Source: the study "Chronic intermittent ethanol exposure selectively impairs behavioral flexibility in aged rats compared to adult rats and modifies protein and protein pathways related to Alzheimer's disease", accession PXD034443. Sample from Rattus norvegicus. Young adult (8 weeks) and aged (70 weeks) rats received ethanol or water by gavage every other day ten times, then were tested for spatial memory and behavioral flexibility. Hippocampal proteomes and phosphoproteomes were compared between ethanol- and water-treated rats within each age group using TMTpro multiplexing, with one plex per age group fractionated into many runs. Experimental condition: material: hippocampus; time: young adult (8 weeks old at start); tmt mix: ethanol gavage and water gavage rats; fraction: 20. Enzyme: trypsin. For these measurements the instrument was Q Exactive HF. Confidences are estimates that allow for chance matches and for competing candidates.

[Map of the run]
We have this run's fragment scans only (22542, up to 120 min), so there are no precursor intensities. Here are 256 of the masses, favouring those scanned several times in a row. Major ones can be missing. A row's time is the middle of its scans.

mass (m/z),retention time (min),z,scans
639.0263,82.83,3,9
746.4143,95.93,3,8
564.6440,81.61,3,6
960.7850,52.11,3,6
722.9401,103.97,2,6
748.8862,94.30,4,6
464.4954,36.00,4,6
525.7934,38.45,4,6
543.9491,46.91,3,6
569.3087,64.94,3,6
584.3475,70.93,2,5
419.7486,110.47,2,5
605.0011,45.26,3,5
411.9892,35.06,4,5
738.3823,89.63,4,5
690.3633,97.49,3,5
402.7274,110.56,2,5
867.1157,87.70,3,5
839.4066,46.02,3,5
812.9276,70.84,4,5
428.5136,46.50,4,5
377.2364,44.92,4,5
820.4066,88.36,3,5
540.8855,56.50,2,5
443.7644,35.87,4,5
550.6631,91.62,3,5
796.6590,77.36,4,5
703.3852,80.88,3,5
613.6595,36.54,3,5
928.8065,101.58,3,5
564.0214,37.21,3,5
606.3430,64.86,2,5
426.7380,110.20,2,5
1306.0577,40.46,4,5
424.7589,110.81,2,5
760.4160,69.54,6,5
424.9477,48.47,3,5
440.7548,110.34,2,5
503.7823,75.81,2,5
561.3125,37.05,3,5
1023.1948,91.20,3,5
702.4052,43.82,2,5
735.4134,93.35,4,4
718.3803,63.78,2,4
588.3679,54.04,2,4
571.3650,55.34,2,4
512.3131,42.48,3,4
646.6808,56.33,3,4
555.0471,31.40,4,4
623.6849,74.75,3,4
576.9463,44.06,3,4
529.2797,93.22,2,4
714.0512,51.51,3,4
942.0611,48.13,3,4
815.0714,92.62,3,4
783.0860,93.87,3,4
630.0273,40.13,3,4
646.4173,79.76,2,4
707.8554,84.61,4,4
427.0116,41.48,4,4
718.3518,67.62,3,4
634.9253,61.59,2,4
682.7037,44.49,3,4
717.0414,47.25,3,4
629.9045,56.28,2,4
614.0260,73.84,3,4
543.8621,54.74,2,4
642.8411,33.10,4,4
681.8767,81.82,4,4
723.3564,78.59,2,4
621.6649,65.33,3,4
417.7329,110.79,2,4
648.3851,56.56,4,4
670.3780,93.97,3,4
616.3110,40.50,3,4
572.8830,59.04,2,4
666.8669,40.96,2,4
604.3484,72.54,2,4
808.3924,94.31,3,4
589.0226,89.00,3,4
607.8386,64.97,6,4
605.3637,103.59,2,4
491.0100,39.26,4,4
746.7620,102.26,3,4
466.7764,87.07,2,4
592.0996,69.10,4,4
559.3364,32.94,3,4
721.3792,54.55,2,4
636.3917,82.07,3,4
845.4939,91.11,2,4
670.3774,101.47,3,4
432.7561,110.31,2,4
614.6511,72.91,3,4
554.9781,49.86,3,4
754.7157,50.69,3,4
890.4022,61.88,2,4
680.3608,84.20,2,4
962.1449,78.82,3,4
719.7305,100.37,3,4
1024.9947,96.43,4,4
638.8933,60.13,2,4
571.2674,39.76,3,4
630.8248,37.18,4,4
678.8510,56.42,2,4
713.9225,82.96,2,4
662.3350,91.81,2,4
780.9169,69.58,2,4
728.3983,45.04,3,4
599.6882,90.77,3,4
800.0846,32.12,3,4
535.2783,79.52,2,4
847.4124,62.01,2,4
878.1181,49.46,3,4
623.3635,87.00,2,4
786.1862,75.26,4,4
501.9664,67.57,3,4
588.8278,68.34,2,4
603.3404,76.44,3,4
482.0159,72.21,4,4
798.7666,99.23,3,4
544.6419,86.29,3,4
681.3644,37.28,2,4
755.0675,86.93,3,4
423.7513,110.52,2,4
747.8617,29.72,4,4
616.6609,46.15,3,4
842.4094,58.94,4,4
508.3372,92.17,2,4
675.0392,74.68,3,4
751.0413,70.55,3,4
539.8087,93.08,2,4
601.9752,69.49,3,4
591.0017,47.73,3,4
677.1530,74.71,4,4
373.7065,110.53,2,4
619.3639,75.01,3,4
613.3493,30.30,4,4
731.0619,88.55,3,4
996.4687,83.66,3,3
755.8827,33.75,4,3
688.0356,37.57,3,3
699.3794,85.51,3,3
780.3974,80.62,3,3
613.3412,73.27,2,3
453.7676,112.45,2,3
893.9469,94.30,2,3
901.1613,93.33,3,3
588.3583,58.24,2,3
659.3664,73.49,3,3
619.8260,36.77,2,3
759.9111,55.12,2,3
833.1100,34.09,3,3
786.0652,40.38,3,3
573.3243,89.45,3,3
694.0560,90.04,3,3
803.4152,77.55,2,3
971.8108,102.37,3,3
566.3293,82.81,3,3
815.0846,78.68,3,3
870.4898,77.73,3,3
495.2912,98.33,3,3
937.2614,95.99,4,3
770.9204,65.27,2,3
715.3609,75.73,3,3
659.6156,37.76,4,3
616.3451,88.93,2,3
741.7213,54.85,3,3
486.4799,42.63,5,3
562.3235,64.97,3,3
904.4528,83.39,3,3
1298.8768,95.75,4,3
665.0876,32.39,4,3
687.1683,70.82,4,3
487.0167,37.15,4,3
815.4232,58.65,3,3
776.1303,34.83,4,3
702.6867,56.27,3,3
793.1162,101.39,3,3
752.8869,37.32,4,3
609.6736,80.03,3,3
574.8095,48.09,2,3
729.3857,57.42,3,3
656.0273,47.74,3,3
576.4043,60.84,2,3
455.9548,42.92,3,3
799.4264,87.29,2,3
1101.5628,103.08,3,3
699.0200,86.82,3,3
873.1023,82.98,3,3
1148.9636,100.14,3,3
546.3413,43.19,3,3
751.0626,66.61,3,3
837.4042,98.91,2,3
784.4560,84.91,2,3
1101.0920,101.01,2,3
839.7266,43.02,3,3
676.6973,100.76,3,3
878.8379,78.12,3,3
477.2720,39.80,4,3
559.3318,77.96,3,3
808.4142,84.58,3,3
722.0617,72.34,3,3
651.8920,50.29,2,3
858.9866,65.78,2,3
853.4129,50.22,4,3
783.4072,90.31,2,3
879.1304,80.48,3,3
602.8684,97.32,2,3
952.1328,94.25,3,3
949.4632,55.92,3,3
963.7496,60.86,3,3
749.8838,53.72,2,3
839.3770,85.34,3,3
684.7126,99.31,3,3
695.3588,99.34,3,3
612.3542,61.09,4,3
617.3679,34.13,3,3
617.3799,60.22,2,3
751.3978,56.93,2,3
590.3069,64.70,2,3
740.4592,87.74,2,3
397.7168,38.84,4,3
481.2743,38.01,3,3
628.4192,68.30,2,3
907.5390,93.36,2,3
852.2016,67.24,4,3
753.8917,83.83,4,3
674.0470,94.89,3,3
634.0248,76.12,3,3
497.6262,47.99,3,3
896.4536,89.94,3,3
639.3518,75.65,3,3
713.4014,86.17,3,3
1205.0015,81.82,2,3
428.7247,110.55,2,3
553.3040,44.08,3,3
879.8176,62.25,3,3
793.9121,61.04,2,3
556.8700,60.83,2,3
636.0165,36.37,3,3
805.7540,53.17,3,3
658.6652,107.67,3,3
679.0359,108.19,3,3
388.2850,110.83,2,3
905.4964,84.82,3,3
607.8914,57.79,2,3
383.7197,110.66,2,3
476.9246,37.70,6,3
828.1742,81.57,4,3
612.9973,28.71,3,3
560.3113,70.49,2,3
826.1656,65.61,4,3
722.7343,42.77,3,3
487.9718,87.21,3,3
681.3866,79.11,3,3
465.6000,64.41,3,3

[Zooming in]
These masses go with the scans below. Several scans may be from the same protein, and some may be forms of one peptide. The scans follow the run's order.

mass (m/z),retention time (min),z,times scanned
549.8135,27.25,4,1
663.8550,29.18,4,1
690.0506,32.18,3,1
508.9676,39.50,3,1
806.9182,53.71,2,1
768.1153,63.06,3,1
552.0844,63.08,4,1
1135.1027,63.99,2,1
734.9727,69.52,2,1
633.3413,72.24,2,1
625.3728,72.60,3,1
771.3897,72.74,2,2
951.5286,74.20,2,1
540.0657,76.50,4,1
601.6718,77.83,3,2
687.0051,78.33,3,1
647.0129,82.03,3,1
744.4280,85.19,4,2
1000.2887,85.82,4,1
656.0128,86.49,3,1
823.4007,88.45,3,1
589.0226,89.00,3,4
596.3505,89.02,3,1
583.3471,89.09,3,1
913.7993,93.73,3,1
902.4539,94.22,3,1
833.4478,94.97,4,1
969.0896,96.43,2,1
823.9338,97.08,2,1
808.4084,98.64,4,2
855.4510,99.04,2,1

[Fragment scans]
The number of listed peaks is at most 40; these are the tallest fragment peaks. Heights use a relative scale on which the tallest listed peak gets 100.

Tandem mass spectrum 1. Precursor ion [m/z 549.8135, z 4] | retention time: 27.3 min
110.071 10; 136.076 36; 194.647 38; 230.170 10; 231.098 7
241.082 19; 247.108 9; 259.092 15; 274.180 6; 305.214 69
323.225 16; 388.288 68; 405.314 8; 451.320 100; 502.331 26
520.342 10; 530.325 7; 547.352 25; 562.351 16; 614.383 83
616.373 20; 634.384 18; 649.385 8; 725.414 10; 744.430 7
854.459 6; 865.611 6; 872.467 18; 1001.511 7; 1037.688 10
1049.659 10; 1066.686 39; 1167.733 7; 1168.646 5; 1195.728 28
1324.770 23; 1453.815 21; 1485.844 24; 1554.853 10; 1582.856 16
Proposed peptide: K(tmtpro)NSK(tmtpro)EEEEYK(tmtpro), probable, 85%; (tmtpro)-KNSK(tmtpro)EEEEYK(tmtpro), unlikely, 10%
Positional isomers that this scan does not fully resolve.
Source protein: Formin-binding protein 1 (Fnbp1, Q8R511)
Peak identities, assuming the first:
136.076  Y immonium
231.098  internal EE-CO
241.082  internal EE-H2O
259.092  internal EE
274.180  b2++
305.214  cleaved tag
405.314  a1
451.320  y1
502.331  internal SK(tmtpro)-H2O
520.342  internal SK(tmtpro)
530.325  b2-NH3
547.352  b2
562.351  internal K(tmtpro)E
614.383  y2
616.373  b3-H2O
634.384  b3
649.385  internal SK(tmtpro)E
725.414  y3-H2O
854.459  y4-H2O
872.467  y4
1001.511  y5
1049.659  b4-NH3
1066.686  b4
1167.733  a5
1195.728  b5
1324.770  b6
1453.815  b7
1554.853  a8
1582.856  b8

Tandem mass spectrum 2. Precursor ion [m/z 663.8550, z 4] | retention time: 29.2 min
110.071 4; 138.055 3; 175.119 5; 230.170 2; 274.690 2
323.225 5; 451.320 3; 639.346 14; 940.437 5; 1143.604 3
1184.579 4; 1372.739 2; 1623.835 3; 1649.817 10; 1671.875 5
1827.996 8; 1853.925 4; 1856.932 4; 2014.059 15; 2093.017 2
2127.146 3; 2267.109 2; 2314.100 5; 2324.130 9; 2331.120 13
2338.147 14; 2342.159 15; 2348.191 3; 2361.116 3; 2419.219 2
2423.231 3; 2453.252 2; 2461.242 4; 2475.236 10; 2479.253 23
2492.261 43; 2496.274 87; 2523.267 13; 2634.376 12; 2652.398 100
Proposed peptide: (tmtpro)-VRPNEENHK(tmtpro)DADLYTSR, probable, 90%
Source protein: Neurotrophic factor BDNF precursor form (Bdnf, P23363)
Peak identities:
110.071  H immonium
175.119  y1
639.346  y5
940.437  y8
1143.604  b7
1372.739  y9
1623.835  y11
1827.996  b10
2014.059  b12
2093.017  y15
2127.146  b13
2461.242  b16-NH3
2652.398  p

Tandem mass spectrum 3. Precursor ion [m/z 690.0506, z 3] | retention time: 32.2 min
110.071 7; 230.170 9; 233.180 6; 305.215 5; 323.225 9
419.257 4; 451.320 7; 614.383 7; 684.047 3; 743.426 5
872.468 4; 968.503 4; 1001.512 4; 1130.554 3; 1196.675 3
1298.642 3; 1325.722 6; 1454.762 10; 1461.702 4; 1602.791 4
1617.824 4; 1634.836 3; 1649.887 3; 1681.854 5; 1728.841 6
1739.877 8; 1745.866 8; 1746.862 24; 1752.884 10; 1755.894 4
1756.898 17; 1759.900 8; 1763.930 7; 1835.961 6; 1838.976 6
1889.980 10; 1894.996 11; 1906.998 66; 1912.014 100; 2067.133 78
Compared with scan 1, this peptide measures about 128.09 Da lighter. The peaks in common include that scan's y1, y2, y4 and y5. Moved by the same mass: scan 1's b2 to 419.257 (b1 here), b6 to 1196.675 (b5 here), b7 to 1325.722 (b6 here), b8 to 1454.762 (b7 here).
Proposed peptide: (tmtpro)-NSK(tmtpro)EEEEYK(tmtpro), probable, 90%
Source protein: Formin-binding protein 1 (Fnbp1, Q8R511)
Peak identities:
305.215  cleaved tag
419.257  b1
451.320  y1
614.383  y2
684.047  p-H2O+++
743.426  y3
872.468  y4
1001.512  y5
1130.554  y6
1196.675  b5
1325.722  b6
1454.762  b7
1617.824  b8
1649.887  y8

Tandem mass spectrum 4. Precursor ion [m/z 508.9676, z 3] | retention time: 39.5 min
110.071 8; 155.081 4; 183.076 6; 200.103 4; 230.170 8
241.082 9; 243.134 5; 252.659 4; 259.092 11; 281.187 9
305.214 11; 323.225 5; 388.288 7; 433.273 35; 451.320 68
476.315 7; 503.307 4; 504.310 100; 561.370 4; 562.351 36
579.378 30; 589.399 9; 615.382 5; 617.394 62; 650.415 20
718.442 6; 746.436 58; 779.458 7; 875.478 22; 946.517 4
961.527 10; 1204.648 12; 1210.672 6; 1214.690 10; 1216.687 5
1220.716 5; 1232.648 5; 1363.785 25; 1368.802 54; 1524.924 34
Proposed peptide: (tmtpro)-QALEEAQK(tmtpro), confident, 99%
Source protein: Vacuolar protein sorting-associated protein 53 homolog (Vps53, A6HGU5)
Peak identities:
200.103  internal AQ
241.082  internal EE-H2O
243.134  internal LE
259.092  internal EE
305.214  cleaved tag
433.273  b1
451.320  y1
476.315  a2
504.310  b2
561.370  y2-H2O
562.351  y2-NH3
579.378  y2
589.399  a3
617.394  b3
650.415  y3
718.442  a4
746.436  b4
779.458  y4
875.478  b5
946.517  b6

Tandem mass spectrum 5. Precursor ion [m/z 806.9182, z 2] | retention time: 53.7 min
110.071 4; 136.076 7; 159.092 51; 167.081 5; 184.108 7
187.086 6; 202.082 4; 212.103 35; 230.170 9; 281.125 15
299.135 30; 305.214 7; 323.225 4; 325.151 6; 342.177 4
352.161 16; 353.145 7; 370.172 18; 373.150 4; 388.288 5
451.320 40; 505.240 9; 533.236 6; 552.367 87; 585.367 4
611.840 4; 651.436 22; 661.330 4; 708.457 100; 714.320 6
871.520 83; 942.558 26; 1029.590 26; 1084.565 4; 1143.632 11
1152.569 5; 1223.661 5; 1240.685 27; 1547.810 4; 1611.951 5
Proposed peptide: EGWPNSAYGVTK(tmtpro), confident, 99%
Source protein: Carbonyl reductase [NADPH] 1 (Cbr1, P47727)
Peak identities:
136.076  Y immonium
159.092  W immonium
184.108  internal PN-CO
202.082  internal NS
212.103  internal PN
281.125  internal PNS-H2O
299.135  internal PNS
305.214  cleaved tag
370.172  internal PNSA
373.150  b3
451.320  y1
533.236  internal PNSAY
552.367  y2
611.840  y9-H2O++
651.436  y3
708.457  y4
871.520  y5
942.558  y6
1029.590  y7
1143.632  y8
1223.661  y9-NH3
1240.685  y9

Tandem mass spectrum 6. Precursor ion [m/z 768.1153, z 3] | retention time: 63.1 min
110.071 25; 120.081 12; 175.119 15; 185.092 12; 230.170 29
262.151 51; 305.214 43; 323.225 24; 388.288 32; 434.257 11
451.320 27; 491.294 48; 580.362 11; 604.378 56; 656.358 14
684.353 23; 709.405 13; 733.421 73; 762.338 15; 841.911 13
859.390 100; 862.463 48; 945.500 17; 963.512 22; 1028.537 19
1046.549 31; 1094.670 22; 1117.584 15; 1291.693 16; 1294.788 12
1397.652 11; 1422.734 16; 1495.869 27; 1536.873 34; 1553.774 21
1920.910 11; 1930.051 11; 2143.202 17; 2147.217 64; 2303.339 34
Proposed peptide: (tmtpro)-EIK(tmtpro)DSLAEVEEK(tmtpro), probable, 90%
Source protein: Leucine-rich repeat flightless-interacting protein 1 (Lrrfip1, Q66HF9)
Peak identities:
305.214  cleaved tag
434.257  b1
451.320  y1
580.362  y2
709.405  y3
1094.670  b4
1294.788  b6

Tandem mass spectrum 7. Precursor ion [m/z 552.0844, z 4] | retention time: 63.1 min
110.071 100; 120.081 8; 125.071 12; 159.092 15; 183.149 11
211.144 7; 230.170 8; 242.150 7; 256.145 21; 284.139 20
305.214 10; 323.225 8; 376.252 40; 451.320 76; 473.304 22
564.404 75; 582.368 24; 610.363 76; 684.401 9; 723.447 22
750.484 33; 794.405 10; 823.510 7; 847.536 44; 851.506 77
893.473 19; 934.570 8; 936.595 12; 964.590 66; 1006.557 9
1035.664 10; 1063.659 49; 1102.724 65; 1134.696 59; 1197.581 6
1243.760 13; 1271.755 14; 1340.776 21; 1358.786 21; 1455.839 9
Proposed peptide: (tmtpro)-APHIQLVAHSPWLK(tmtpro), confident, 99%
Source protein: Complement C4 (C4, P08649)
Peak identities:
110.071  H immonium
159.092  W immonium
242.150  internal IQ
256.145  internal PW-CO
284.139  internal PW
305.214  cleaved tag
376.252  b1
451.320  y1
473.304  b2
564.404  y2
582.368  a3
610.363  b3
723.447  b4
750.484  y3
823.510  a5
847.536  y4
851.506  b5
934.570  y5
936.595  a6
964.590  b6
1035.664  a7
1063.659  b7
1134.696  b8
1243.760  a9
1271.755  b9
1340.776  b10-H2O
1358.786  b10
1455.839  b11

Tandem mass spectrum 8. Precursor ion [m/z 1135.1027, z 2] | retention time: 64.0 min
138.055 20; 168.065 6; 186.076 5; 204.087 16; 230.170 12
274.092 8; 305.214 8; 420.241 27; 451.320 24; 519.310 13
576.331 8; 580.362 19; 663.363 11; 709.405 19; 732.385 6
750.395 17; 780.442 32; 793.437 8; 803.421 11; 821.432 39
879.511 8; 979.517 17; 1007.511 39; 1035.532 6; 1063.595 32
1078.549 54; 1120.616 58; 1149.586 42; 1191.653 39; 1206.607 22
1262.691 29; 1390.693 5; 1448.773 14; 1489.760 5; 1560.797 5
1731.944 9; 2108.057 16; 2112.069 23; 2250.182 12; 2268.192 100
Proposed peptide: (tmtpro)-DVGSSAWAAGPSVAEEK(tmtpro), confident, 99%
Source protein: Protein phosphatase 6, regulatory subunit 2 (Ppp6r2, A0A0G2JV49)
Peak identities:
305.214  cleaved tag
420.241  b1
451.320  y1
519.310  b2
576.331  b3
580.362  y2
663.363  b4
709.405  y3
732.385  b5-H2O
750.395  b5
780.442  y4
793.437  a6
803.421  b6-H2O
821.432  b6
879.511  y5
979.517  a7
1007.511  b7
1063.595  y7
1078.549  b8
1120.616  y8
1149.586  b9
1191.653  y9
1206.607  b10
1262.691  y10
1390.693  b12
1448.773  y11
1489.760  b13
1560.797  b14

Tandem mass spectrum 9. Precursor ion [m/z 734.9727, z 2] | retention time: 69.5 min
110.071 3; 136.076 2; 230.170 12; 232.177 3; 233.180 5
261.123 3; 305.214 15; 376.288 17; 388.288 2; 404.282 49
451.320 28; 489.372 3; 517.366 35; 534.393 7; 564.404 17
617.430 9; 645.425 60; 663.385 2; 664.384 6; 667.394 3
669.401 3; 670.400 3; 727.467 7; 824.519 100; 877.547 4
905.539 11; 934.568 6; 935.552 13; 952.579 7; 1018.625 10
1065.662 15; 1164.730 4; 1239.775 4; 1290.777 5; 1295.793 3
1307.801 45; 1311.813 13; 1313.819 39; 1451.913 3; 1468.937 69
Proposed peptide: (tmtpro)-VLQPYLK(tmtpro), confident, 99%
Source protein: Phytanoyl-CoA hydroxylase-interacting protein (Phyhip, Q568Z9)
Peak identities:
136.076  Y immonium
261.123  internal PY
305.214  cleaved tag
376.288  a1
404.282  b1
451.320  y1
489.372  a2
517.366  b2
564.404  y2
617.430  a3
645.425  b3
727.467  y3
824.519  y4
877.547  a5
905.539  b5
935.552  y5-NH3
952.579  y5
1018.625  b6
1065.662  y6
1468.937  p

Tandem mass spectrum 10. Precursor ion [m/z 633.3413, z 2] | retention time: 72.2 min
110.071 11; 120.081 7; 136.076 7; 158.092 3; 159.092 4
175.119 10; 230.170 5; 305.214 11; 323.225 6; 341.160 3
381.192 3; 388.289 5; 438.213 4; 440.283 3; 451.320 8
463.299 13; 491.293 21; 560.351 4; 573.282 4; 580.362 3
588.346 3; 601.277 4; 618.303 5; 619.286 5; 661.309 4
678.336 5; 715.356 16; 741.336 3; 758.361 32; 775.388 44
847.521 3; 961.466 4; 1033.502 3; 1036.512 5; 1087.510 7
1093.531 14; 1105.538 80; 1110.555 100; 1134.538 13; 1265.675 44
Proposed peptide: (tmtpro)-WPPWGYR, probable, 90%
Source protein: Catechol-O-methyltransferase domain containing 1 (Predicted), isoform CRA_b (Comtd1_predicted, A6KKT6)
Peak identities:
136.076  Y immonium
158.092  y1-NH3
159.092  W immonium
175.119  y1
305.214  cleaved tag
341.160  internal PWG
381.192  internal PPW
438.213  internal PPWG
463.299  a1
491.293  b1
560.351  a2
588.346  b2
601.277  internal PPWGY
661.309  y5-NH3
678.336  y5
758.361  y6-NH3
775.388  y6
1265.675  p

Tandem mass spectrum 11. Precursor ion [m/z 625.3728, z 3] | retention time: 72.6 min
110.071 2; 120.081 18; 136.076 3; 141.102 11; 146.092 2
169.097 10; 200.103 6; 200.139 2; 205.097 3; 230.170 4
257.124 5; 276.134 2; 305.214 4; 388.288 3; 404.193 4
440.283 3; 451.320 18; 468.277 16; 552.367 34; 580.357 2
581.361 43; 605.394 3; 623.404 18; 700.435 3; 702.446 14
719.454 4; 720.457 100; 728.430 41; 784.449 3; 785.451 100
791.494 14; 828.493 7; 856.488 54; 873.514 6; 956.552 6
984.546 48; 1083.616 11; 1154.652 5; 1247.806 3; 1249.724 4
Proposed peptide: (tmtpro)-YIFGAQVAPATK(tmtpro), confident, 99%
Source protein: Protocadherin 9 (Pcdh9, A0A8I5ZK96)
Peak identities:
120.081  F immonium
136.076  Y immonium
141.102  internal AP-CO
169.097  internal AP
200.103  internal AQ
205.097  internal FG
257.124  internal GAQ
276.134  internal FGA
305.214  cleaved tag
404.193  internal FGAQ
440.283  a1
451.320  y1
468.277  b1
552.367  y2
581.361  b2
605.394  y3-H2O
623.404  y3
700.435  a3
702.446  y4-H2O
720.457  y4
728.430  b3
785.451  b4
791.494  y5
828.493  a5
856.488  b5
956.552  a6
984.546  b6
1083.616  b7
1154.652  b8

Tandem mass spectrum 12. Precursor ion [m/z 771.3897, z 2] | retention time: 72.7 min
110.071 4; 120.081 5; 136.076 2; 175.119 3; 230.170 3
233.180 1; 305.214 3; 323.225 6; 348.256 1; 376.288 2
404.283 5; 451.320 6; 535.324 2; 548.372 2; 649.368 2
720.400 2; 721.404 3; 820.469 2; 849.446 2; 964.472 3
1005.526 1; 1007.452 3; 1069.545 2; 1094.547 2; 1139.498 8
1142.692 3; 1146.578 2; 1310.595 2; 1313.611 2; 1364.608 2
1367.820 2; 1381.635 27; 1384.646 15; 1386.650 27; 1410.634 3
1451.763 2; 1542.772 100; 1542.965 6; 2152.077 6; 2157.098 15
Proposed peptide: (tmtpro)-VMWVC(cam)NLC(cam)R, probable, 90%
Source protein: Regulating synaptic membrane exocytosis protein 1 (Rims1, Q9JIR4) (or a close relative)
Peak identities:
175.119  y1
305.214  cleaved tag
376.288  a1
404.283  b1
535.324  b2
721.404  b3
820.469  b4
1007.452  y7
1094.547  b6

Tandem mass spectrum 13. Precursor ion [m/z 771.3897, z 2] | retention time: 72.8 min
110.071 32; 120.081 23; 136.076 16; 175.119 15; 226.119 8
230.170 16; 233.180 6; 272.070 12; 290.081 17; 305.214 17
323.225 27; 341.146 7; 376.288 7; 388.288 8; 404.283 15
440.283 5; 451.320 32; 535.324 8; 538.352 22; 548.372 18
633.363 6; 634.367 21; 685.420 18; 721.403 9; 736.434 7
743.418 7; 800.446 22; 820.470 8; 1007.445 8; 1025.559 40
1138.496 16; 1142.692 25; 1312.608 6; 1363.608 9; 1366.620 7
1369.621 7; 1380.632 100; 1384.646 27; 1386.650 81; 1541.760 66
Same precursor as scan 12 and at about the same time. The peaks in common include scan 12's b1, b2, b3, b4 and y1.
Proposed peptide: (tmtpro)-VMWVC(cam)NLC(cam)R, probable, 90%
Source protein: Regulating synaptic membrane exocytosis protein 1 (Rims1, Q9JIR4) (or a close relative)
Peak identities:
175.119  y1
305.214  cleaved tag
376.288  a1
404.283  b1
535.324  b2
721.403  b3
820.470  b4
1138.496  y8
1541.760  p

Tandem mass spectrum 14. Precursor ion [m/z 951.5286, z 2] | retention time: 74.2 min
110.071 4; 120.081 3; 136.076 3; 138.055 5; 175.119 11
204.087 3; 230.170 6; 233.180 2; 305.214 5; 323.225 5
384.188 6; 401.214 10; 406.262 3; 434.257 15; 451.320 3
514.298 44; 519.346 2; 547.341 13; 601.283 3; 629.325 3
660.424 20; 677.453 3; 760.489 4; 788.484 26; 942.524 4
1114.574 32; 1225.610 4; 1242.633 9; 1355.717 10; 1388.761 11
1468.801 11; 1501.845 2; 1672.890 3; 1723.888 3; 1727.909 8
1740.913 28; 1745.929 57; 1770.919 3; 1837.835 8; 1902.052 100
Proposed peptide: (tmtpro)-ELLQPSSTLDIPER, confident, 99%
Source protein: Transmembrane protein 132E (Tmem132e, A0A096MJF9)
Peak identities:
175.119  y1
305.214  cleaved tag
384.188  y3-NH3
401.214  y3
406.262  a1
434.257  b1
514.298  y4
519.346  a2
547.341  b2
601.283  internal PSSTLD
629.325  y5
660.424  b3
760.489  a4
788.484  b4
942.524  p-H2O++
1114.574  y10
1225.610  y11-NH3
1242.633  y11
1355.717  y12
1388.761  b10
1468.801  y13
1501.845  b11
1902.052  p

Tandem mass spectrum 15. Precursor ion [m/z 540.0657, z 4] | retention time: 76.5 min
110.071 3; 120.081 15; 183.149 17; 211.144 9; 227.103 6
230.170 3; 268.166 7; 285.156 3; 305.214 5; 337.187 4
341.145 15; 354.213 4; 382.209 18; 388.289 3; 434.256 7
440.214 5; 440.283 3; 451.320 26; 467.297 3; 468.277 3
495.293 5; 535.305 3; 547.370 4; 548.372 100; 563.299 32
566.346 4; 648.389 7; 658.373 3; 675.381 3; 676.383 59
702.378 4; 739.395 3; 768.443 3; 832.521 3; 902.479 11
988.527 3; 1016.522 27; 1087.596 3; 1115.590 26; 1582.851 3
Proposed peptide: (tmtpro)-EELPENVPIGNIPK(tmtpro), confident, 99%
Source protein: Protocadherin 9 (Pcdh9, A0A8I5ZK96)
Peak identities:
183.149  internal LP-CO
211.144  internal LP
227.103  internal PE
268.166  internal PIG
285.156  internal IGN
305.214  cleaved tag
341.145  internal PEN
382.209  internal PIGN
434.256  b1
440.214  internal PENV
451.320  y1
495.293  internal PIGNI
535.305  a2
548.372  y2
563.299  b2
648.389  a3
658.373  b3-H2O
676.383  b3
832.521  y5
902.479  b5
988.527  a6
1016.522  b6
1087.596  a7
1115.590  b7

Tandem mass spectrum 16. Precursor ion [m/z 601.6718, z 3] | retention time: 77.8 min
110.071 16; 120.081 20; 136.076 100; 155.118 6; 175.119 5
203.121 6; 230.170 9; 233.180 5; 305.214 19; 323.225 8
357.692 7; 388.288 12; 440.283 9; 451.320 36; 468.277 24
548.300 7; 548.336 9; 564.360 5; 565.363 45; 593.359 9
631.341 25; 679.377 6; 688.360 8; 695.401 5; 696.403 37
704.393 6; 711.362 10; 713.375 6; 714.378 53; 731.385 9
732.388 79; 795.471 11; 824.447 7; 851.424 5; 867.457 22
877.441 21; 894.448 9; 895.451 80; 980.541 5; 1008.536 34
Proposed peptide: (tmtpro)-YYTYLVMNK(tmtpro), confident, 99%
Source protein: Complement C3 (C3, P01026)
Peak identities:
136.076  Y immonium
305.214  cleaved tag
440.283  a1
451.320  y1
468.277  b1
548.336  y2-NH3
565.363  y2
631.341  b2
679.377  y3-NH3
696.403  y3
704.393  a3
714.378  b3-H2O
732.388  b3
795.471  y4
867.457  a4
877.441  b4-H2O
895.451  b4
980.541  a5
1008.536  b5

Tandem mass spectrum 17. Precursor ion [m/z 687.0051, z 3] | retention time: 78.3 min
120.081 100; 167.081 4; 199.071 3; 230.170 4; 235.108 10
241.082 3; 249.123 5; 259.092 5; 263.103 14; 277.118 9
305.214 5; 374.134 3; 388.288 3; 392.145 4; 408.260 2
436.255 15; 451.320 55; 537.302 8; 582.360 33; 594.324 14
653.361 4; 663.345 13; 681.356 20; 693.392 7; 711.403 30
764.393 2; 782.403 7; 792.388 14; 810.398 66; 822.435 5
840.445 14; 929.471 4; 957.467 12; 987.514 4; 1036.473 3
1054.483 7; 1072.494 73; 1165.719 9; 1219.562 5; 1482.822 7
Proposed peptide: (tmtpro)-MTGSEFDFEEMK(tmtpro), confident, 99%
Source protein: Rab GDP dissociation inhibitor beta (Gdi2, P50399)
Peak identities:
120.081  F immonium
235.108  internal FD-CO
241.082  internal EE-H2O
249.123  internal EF-CO
259.092  internal EE
263.103  internal FD
277.118  internal EF
305.214  cleaved tag
374.134  internal EFD-H2O
392.145  internal EFD
408.260  a1
436.255  b1
451.320  y1
537.302  b2
582.360  y2
594.324  b3
653.361  a4
663.345  b4-H2O
681.356  b4
693.392  y3-H2O
711.403  y3
782.403  a5
792.388  b5-H2O
810.398  b5
822.435  y4-H2O
840.445  y4
929.471  a6
957.467  b6
987.514  y5
1054.483  b7-H2O
1072.494  b7
1219.562  b8

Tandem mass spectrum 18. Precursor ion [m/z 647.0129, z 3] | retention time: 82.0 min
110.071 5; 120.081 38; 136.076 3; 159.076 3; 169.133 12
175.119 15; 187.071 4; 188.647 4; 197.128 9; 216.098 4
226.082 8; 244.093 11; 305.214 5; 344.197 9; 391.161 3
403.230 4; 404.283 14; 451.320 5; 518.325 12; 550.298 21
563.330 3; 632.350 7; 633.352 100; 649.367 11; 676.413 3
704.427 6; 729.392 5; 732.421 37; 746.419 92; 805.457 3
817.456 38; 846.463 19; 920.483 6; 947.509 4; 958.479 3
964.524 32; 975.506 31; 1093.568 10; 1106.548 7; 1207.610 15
Proposed peptide: (tmtpro)-VNDVNEFAPVFVER, confident, 99%
Source protein: Calsyntenin-3 (Clstn3, G3V7J1)
Peak identities:
120.081  F immonium
169.133  internal PV-CO
175.119  y1
197.128  internal PV
216.098  internal NE-CO
226.082  internal NE-H2O
244.093  internal NE
305.214  cleaved tag
344.197  internal PVF
391.161  internal NEF
403.230  y3
404.283  b1
518.325  b2
550.298  y4
633.352  b3
649.367  y5
704.427  a4
729.392  y6-NH3
732.421  b4
746.419  y6
817.456  y7
846.463  b5
947.509  a6
958.479  b6-NH3
964.524  y8
975.506  b6
1093.568  y9
1207.610  y10

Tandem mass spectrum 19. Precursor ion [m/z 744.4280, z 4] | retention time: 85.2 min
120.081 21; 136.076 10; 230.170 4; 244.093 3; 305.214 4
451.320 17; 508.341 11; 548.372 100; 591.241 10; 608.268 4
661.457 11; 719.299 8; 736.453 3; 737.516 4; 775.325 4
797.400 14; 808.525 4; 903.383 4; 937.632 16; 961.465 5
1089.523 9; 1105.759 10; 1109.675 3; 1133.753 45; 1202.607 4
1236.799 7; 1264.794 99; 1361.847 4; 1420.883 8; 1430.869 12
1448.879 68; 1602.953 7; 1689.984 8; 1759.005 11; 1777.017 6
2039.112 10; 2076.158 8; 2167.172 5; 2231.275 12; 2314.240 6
Proposed peptide: (tmtpro)-K(tmtpro)LSPVMPSPGSSFDQFLPK(tmtpro), confident, 99%
Source protein: LIM domain 7 (Lmo7, A0ABK0LP56)
Peak identities:
120.081  F immonium
244.093  internal DQ
305.214  cleaved tag
451.320  y1
548.372  y2
591.241  internal PGSSFD
661.457  y3
737.516  b1
808.525  y4
937.632  b3
1105.759  a5
1133.753  b5
1236.799  a6
1264.794  b6
1361.847  b7
1420.883  a8
1430.869  b8-H2O
1448.879  b8
1602.953  b10
1689.984  b11
1759.005  b12-H2O
1777.017  b12
2039.112  b14
2167.172  b15
2314.240  b16

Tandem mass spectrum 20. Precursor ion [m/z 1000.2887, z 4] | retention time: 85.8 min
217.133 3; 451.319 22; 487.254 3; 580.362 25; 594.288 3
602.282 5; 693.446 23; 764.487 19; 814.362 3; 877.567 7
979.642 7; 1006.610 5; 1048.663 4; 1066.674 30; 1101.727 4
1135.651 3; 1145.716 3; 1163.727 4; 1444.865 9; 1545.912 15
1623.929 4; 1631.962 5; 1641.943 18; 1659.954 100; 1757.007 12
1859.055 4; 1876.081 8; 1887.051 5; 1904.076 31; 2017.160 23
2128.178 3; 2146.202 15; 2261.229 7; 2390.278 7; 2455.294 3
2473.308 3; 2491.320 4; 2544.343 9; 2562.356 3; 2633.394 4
Proposed peptide: (tmtpro)-K(tmtpro)LESPPPSTNPFLEDETAAETEELALEK(tmtpro), confident, 99%
Source protein: Vacuolar protein sorting-associated protein 53 homolog (Vps53, A6HGU5)
Peak identities:
451.319  y1
487.254  internal PFLE
580.362  y2
594.288  internal PPPSTN
602.282  internal PFLED
693.446  y3
764.487  y4
877.567  y5
979.642  b3
1006.610  y6
1048.663  b4-H2O
1066.674  b4
1135.651  y7
1145.716  b5-H2O
1163.727  b5
1444.865  b8
1545.912  b9
1631.962  a10
1641.943  b10-H2O
1659.954  b10
1757.007  b11
1876.081  a12
1887.051  b12-NH3
1904.076  b12
2017.160  b13
2128.178  b14-H2O
2146.202  b14
2261.229  b15
2390.278  b16
2473.308  b17-H2O
2491.320  b17
2544.343  b18-H2O
2562.356  b18
2633.394  b19

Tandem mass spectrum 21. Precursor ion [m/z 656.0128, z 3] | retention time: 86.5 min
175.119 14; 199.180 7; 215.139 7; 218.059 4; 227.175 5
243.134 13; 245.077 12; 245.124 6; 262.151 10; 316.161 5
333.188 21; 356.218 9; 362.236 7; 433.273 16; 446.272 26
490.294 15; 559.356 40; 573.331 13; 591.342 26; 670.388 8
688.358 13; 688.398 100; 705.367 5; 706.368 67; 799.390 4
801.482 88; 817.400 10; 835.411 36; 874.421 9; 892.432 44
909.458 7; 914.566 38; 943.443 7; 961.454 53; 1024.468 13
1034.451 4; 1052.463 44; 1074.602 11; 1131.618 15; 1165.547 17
Proposed peptide: (tmtpro)-GAGTDEGC(cam)LIEILASR, confident, 99%
Source protein: Annexin A4 (Anxa4, P55260)
Peak identities:
175.119  y1
199.180  internal LI-CO
215.139  internal IE-CO
218.059  internal GC(cam)
227.175  internal LI
243.134  internal IE
245.077  internal DE
245.124  y2-NH3
262.151  y2
316.161  y3-NH3
333.188  y3
356.218  internal LIE
362.236  b1
433.273  b2
446.272  y4
490.294  b3
559.356  y5
573.331  b4-H2O
591.342  b4
670.388  y6-H2O
688.398  y6
706.368  b5
801.482  y7
817.400  b6-H2O
835.411  b6
874.421  b7-H2O
892.432  b7
914.566  y8
1024.468  a8
1034.451  b8-H2O
1052.463  b8
1074.602  y9
1131.618  y10
1165.547  b9

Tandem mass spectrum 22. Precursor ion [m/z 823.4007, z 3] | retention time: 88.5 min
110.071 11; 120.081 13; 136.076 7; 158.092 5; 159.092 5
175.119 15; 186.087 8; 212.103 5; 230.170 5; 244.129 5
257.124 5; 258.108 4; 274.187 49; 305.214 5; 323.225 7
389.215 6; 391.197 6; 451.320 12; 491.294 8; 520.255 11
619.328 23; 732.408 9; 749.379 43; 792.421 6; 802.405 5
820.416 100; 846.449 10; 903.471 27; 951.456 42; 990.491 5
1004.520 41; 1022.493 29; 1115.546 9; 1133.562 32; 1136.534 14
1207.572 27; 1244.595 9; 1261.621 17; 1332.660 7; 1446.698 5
Proposed peptide: (tmtpro)-WEEAMANAQETGNLVMDVR, confident, 99%
Source protein: LIM domain 7 (Lmo7, A0ABK0LP56)
Peak identities:
158.092  y1-NH3
159.092  W immonium
175.119  y1
186.087  internal AN
257.124  internal ANA
258.108  internal QE
274.187  y2
305.214  cleaved tag
389.215  y3
491.294  b1
520.255  y4
619.328  y5
732.408  y6
749.379  b3
792.421  a4
802.405  b4-H2O
820.416  b4
846.449  y7
903.471  y8
951.456  b5
1004.520  y9
1022.493  b6
1115.546  y10-H2O
1133.562  y10
1136.534  b7
1207.572  b8
1244.595  y11-NH3
1261.621  y11
1332.660  y12
1446.698  y13

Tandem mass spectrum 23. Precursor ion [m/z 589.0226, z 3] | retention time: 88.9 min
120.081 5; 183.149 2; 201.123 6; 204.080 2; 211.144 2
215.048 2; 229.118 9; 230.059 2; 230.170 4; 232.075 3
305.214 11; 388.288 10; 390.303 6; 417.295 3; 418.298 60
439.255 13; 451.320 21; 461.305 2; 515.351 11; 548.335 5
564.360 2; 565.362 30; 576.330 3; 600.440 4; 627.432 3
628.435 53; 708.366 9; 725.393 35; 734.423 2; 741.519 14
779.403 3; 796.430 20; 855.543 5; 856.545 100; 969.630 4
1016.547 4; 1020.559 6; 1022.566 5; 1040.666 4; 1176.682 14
Proposed peptide: (tmtpro)-LPLLDIAC(cam)NK(tmtpro), confident, 99%
Source protein: Phytanoyl-CoA hydroxylase-interacting protein (Phyhip, Q568Z9)
Peak identities:
183.149  internal PL-CO
201.123  internal LD-CO
204.080  internal AC(cam)-CO
211.144  internal PL
229.118  internal LD
232.075  internal AC(cam)
305.214  cleaved tag
390.303  a1
418.298  b1
439.255  internal PLLD
451.320  y1
515.351  b2
548.335  y2-NH3
565.362  y2
600.440  a3
628.435  b3
708.366  y3-NH3
725.393  y3
741.519  b4
779.403  y4-NH3
796.430  y4
856.545  b5
969.630  b6
1040.666  b7

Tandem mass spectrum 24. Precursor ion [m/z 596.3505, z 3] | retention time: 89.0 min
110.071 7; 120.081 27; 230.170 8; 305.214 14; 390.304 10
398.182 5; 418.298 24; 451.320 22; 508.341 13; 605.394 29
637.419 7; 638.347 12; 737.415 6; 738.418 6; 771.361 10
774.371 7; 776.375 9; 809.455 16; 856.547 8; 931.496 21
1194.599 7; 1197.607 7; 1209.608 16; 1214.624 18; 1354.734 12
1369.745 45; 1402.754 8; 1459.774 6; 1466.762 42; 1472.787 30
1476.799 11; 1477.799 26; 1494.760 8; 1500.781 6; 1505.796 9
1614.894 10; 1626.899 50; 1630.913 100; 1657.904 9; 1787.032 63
Proposed peptide: no confident match

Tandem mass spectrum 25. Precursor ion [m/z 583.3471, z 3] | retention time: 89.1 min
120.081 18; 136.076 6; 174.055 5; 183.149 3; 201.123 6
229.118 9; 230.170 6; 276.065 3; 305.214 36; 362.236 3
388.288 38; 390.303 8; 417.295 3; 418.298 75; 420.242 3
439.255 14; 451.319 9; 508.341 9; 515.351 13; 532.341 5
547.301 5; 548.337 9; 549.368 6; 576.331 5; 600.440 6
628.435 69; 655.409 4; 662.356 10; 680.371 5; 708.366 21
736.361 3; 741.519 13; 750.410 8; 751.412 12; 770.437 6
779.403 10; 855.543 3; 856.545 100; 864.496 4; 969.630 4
Compared with scan 23, this peptide measures about 17.03 Da lighter. The peaks in common include that scan's b1, b2, b3, b4, b5, b6 and y1. Shifted by that mass: that scan's y2 to 548.337, y3 to 708.366, y4 to 779.403.
Proposed peptide: (tmtpro)-LPLLDIAC(cam)N(-nh3)K(tmtpro), likely, 75%; anything else, unlikely, 25%
Source protein: Phytanoyl-CoA hydroxylase-interacting protein (Phyhip, Q568Z9), if the peptide is right
Peak identities:
201.123  internal LD-CO
229.118  internal LD
305.214  cleaved tag
390.303  a1
418.298  b1
439.255  internal PLLD
451.319  y1
515.351  b2
548.337  y2
600.440  a3
628.435  b3
708.366  y3
741.519  b4
779.403  y4
856.545  b5
969.630  b6

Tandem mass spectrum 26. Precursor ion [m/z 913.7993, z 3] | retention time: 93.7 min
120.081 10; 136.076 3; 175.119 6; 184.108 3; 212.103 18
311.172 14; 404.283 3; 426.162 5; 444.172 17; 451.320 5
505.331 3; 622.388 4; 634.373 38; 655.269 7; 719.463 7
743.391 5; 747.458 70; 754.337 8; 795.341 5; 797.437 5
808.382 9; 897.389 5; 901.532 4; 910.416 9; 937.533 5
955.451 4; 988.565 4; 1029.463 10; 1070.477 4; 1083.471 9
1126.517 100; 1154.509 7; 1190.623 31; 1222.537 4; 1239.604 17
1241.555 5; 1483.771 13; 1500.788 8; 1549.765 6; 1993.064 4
Proposed peptide: (tmtpro)-SLEIPGSSDPNVIPDGDFSSFVR, probable, 90%
Source protein: Complement C4 (C4, P08649)
Peak identities:
120.081  F immonium
175.119  y1
184.108  internal PN-CO
212.103  internal PN
311.172  internal PNV
444.172  internal PGSSD
505.331  b2
634.373  b3
719.463  a4
747.458  b4
901.532  b6
988.565  b7
1029.463  y9
1126.517  y10
1190.623  b9
1239.604  y11
1483.771  b12-NH3
1500.788  b12
1549.765  y14

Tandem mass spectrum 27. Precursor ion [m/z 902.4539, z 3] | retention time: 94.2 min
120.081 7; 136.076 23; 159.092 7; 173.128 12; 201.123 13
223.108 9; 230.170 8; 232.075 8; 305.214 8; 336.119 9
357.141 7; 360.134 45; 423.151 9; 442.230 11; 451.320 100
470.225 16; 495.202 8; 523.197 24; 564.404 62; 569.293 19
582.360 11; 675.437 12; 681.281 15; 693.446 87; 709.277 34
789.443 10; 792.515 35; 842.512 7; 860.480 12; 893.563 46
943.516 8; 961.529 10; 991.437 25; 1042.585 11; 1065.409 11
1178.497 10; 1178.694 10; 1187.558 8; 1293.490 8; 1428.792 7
Proposed peptide: C(cam)AQYWPSDGLVSYGDITVELK(tmtpro), confident, 99%
Source protein: Receptor-type tyrosine-protein phosphatase alpha (Ptpra, Q03348)
Peak identities:
136.076  Y immonium
159.092  W immonium
173.128  internal TV-CO
201.123  internal TV
232.075  b2
305.214  cleaved tag
336.119  internal YGD
357.141  internal PSDG
360.134  b3
423.151  internal SYGD
451.320  y1
470.225  internal PSDGL
495.202  a4
523.197  b4
564.404  y2
569.293  internal PSDGLV
675.437  y3-H2O
681.281  a5
693.446  y3
709.277  b5
792.515  y4
893.563  y5
1065.409  b9
1178.497  b10
1178.694  y8
1428.792  y10

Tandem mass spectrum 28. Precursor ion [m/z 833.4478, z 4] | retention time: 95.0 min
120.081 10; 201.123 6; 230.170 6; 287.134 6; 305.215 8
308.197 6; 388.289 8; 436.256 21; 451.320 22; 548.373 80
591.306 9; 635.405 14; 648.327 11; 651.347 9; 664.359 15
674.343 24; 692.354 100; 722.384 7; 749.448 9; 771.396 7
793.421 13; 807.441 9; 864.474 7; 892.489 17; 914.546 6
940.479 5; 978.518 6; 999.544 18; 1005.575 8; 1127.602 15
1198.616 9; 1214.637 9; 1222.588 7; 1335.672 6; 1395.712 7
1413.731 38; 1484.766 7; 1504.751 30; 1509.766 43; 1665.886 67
Proposed peptide: (tmtpro)-DNGTPPLQSQAAVIVTVLDENDNSPK(tmtpro), confident, 99%
Source protein: Protocadherin 9 (Pcdh9, A0A8I5ZK96)
Peak identities:
201.123  internal VT
287.134  internal SQA
305.215  cleaved tag
308.197  internal PPL
436.256  internal PPLQ
451.320  y1
548.373  y2
591.306  b3
635.405  y3
651.347  internal PPLQSQ
664.359  a4
674.343  b4-H2O
692.354  b4
749.448  y4
771.396  b5-H2O
864.474  y5
978.518  y6
999.544  b7
1127.602  b8
1214.637  b9
1222.588  y8
1335.672  y9
1395.712  b11-H2O
1413.731  b11
1484.766  b12
1665.886  p++

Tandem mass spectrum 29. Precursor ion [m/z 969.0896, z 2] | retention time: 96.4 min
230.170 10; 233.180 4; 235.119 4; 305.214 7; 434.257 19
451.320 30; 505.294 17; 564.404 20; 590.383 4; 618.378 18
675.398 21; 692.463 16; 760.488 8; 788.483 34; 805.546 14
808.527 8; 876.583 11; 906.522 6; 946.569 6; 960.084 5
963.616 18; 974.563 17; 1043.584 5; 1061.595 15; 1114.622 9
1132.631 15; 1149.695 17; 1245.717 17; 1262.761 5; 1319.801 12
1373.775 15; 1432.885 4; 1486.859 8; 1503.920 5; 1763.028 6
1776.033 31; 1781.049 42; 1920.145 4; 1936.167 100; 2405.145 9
Proposed peptide: (tmtpro)-EALGLWSALQLK(tmtpro), confident, 99%
Source protein: protein-ribulosamine 3-kinase (Fn3krp, F7F739)
Peak identities:
305.214  cleaved tag
434.257  b1
451.320  y1
505.294  b2
564.404  y2
590.383  a3
618.378  b3
675.398  b4
692.463  y3
760.488  a5
788.483  b5
805.546  y4
876.583  y5
946.569  a6
960.084  p-H2O++
963.616  y6
974.563  b6
1043.584  b7-H2O
1061.595  b7
1114.622  b8-H2O
1132.631  b8
1149.695  y7
1245.717  b9
1319.801  y9
1373.775  b10
1432.885  y10
1486.859  b11
1503.920  y11

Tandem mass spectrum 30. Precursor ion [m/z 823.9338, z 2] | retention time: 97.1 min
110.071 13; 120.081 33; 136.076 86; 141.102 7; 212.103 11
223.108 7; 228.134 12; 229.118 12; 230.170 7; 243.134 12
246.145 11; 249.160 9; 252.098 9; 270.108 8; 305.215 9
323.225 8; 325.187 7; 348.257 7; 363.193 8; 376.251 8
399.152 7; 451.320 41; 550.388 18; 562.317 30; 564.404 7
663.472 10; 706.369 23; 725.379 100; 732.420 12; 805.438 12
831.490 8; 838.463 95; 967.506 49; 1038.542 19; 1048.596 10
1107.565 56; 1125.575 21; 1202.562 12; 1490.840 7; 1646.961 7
Proposed peptide: (tmtpro)-AGEYLEASYLNL, confident, 99%
Source protein: Complement C3 (C3, P01026)
Peak identities:
136.076  Y immonium
228.134  y2-H2O
229.118  y2-NH3
243.134  internal LE
246.145  y2
305.215  cleaved tag
348.257  a1
376.251  b1
562.317  b3
725.379  b4
838.463  b5
967.506  b6
1038.542  b7
1107.565  b8-H2O
1125.575  b8

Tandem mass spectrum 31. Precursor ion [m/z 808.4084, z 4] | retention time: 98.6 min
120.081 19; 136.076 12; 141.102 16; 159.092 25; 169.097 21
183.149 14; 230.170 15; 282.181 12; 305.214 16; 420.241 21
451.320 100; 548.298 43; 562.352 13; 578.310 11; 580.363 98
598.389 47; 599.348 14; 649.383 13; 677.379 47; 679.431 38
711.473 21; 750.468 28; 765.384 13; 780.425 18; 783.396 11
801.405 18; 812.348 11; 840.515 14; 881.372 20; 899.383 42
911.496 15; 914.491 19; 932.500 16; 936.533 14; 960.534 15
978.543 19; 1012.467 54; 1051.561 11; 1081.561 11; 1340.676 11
Proposed peptide: not identified

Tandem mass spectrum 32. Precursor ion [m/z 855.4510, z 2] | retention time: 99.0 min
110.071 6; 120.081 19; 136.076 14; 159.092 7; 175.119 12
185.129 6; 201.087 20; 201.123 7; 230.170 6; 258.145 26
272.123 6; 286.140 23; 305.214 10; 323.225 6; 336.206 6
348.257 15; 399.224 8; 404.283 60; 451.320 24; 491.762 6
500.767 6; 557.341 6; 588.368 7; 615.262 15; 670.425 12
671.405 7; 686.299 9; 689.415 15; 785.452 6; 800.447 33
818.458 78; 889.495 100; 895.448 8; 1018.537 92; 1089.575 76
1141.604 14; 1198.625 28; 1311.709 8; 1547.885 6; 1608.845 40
Proposed peptide: (tmtpro)-VPSTEAEALASSLM, confident, 99%
Source protein: Rab GDP dissociation inhibitor beta (Gdi2, P50399)
Peak identities:
185.129  internal AL
201.087  internal EA
201.123  internal SL
272.123  internal AEA
286.140  internal PST
305.214  cleaved tag
404.283  b1
588.368  b3
615.262  internal PSTEAE
671.405  b4-H2O
689.415  b4
800.447  b5-H2O
818.458  b5
889.495  b6
1018.537  b7
1089.575  b8

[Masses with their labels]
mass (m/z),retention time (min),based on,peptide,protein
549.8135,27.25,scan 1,K(tmtpro)NSK(tmtpro)EEEEYK(tmtpro) (site uncertain),Fnbp1
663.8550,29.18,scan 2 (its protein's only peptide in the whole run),(tmtpro)-VRPNEENHK(tmtpro)DADLYTSR,Bdnf (rests on one peptide)
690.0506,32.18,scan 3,(tmtpro)-NSK(tmtpro)EEEEYK(tmtpro),Fnbp1
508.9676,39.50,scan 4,(tmtpro)-QALEEAQK(tmtpro),Vps53
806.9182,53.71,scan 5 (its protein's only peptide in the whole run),EGWPNSAYGVTK(tmtpro),Cbr1 (rests on one peptide)
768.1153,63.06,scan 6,(tmtpro)-EIK(tmtpro)DSLAEVEEK(tmtpro),Lrrfip1
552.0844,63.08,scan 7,(tmtpro)-APHIQLVAHSPWLK(tmtpro),C4
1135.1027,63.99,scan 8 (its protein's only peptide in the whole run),(tmtpro)-DVGSSAWAAGPSVAEEK(tmtpro),Ppp6r2 (rests on one peptide)
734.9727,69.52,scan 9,(tmtpro)-VLQPYLK(tmtpro),Phyhip
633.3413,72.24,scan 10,(tmtpro)-WPPWGYR,"Catechol-O-methyltransferase domain containing 1 (Predicted), isoform CRA_b (A6KKT6)"
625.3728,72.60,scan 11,(tmtpro)-YIFGAQVAPATK(tmtpro),Pcdh9
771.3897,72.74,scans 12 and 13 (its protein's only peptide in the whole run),(tmtpro)-VMWVC(cam)NLC(cam)R,Rims1 (or a close relative) (rests on one peptide)
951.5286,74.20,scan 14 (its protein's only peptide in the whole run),(tmtpro)-ELLQPSSTLDIPER,Tmem132e (rests on one peptide)
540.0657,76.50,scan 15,(tmtpro)-EELPENVPIGNIPK(tmtpro),Pcdh9
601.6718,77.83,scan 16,(tmtpro)-YYTYLVMNK(tmtpro),C3
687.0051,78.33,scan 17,(tmtpro)-MTGSEFDFEEMK(tmtpro),Gdi2
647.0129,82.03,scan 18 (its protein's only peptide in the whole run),(tmtpro)-VNDVNEFAPVFVER,Clstn3 (rests on one peptide)
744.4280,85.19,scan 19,(tmtpro)-K(tmtpro)LSPVMPSPGSSFDQFLPK(tmtpro),Lmo7
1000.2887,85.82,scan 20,(tmtpro)-K(tmtpro)LESPPPSTNPFLEDETAAETEELALEK(tmtpro),Vps53
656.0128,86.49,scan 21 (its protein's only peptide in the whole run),(tmtpro)-GAGTDEGC(cam)LIEILASR,Anxa4 (rests on one peptide)
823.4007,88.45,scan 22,(tmtpro)-WEEAMANAQETGNLVMDVR,Lmo7
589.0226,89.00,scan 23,(tmtpro)-LPLLDIAC(cam)NK(tmtpro),Phyhip
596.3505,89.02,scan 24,unknown,-
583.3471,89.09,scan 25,(tmtpro)-LPLLDIAC(cam)N(-nh3)K(tmtpro) (uncertain),"Phyhip, if the peptide is right"
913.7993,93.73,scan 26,(tmtpro)-SLEIPGSSDPNVIPDGDFSSFVR,C4
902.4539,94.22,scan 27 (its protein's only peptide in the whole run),C(cam)AQYWPSDGLVSYGDITVELK(tmtpro),Ptpra (rests on one peptide)
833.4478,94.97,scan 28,(tmtpro)-DNGTPPLQSQAAVIVTVLDENDNSPK(tmtpro),Pcdh9
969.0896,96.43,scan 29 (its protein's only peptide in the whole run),(tmtpro)-EALGLWSALQLK(tmtpro),Fn3krp (rests on one peptide)
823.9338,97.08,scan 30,(tmtpro)-AGEYLEASYLNL,C3
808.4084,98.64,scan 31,unknown,-
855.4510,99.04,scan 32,(tmtpro)-VPSTEAEALASSLM,Gdi2

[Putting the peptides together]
- Scans 1 and 3: 2 peptides of Formin-binding protein 1 (Fnbp1, Q8R511). These scans cover residues 57-66 of its 616 residues.
- Scans 4 and 20: 2 peptides of Vacuolar protein sorting-associated protein 53 homolog (Vps53, A6HGU5). These scans cover residues 95-102 and 374-401 of its 832 residues.
- Scans 7 and 26: 2 peptides of Complement C4 (C4, P08649). These scans cover residues 103-116 and 952-974 of its 1737 residues.
- Scans 9 and 23: 2 peptides of Phytanoyl-CoA hydroxylase-interacting protein (Phyhip, Q568Z9). These scans cover residues 159-165 and 254-263 of its 330 residues. Scan 25 may belong here too.
- Scans 11, 15 and 28: 3 peptides of Protocadherin 9 (Pcdh9, A0A8I5ZK96). These scans cover residues 32-45, 289-300 and 546-571 of its 1237 residues.
- Scans 16 and 30: 2 peptides of Complement C3 (C3, P01026). These scans cover residues 488-496 and 1172-1183 of its 1663 residues.
- Scans 17 and 32: 2 peptides of Rab GDP dissociation inhibitor beta (Gdi2, P50399). These scans cover residues 119-132 and 424-435 of its 445 residues.
- Scans 19 and 22: 2 peptides of LIM domain 7 (Lmo7, A0ABK0LP56). These scans cover residues 353-371 and 1131-1149 of its 1729 residues.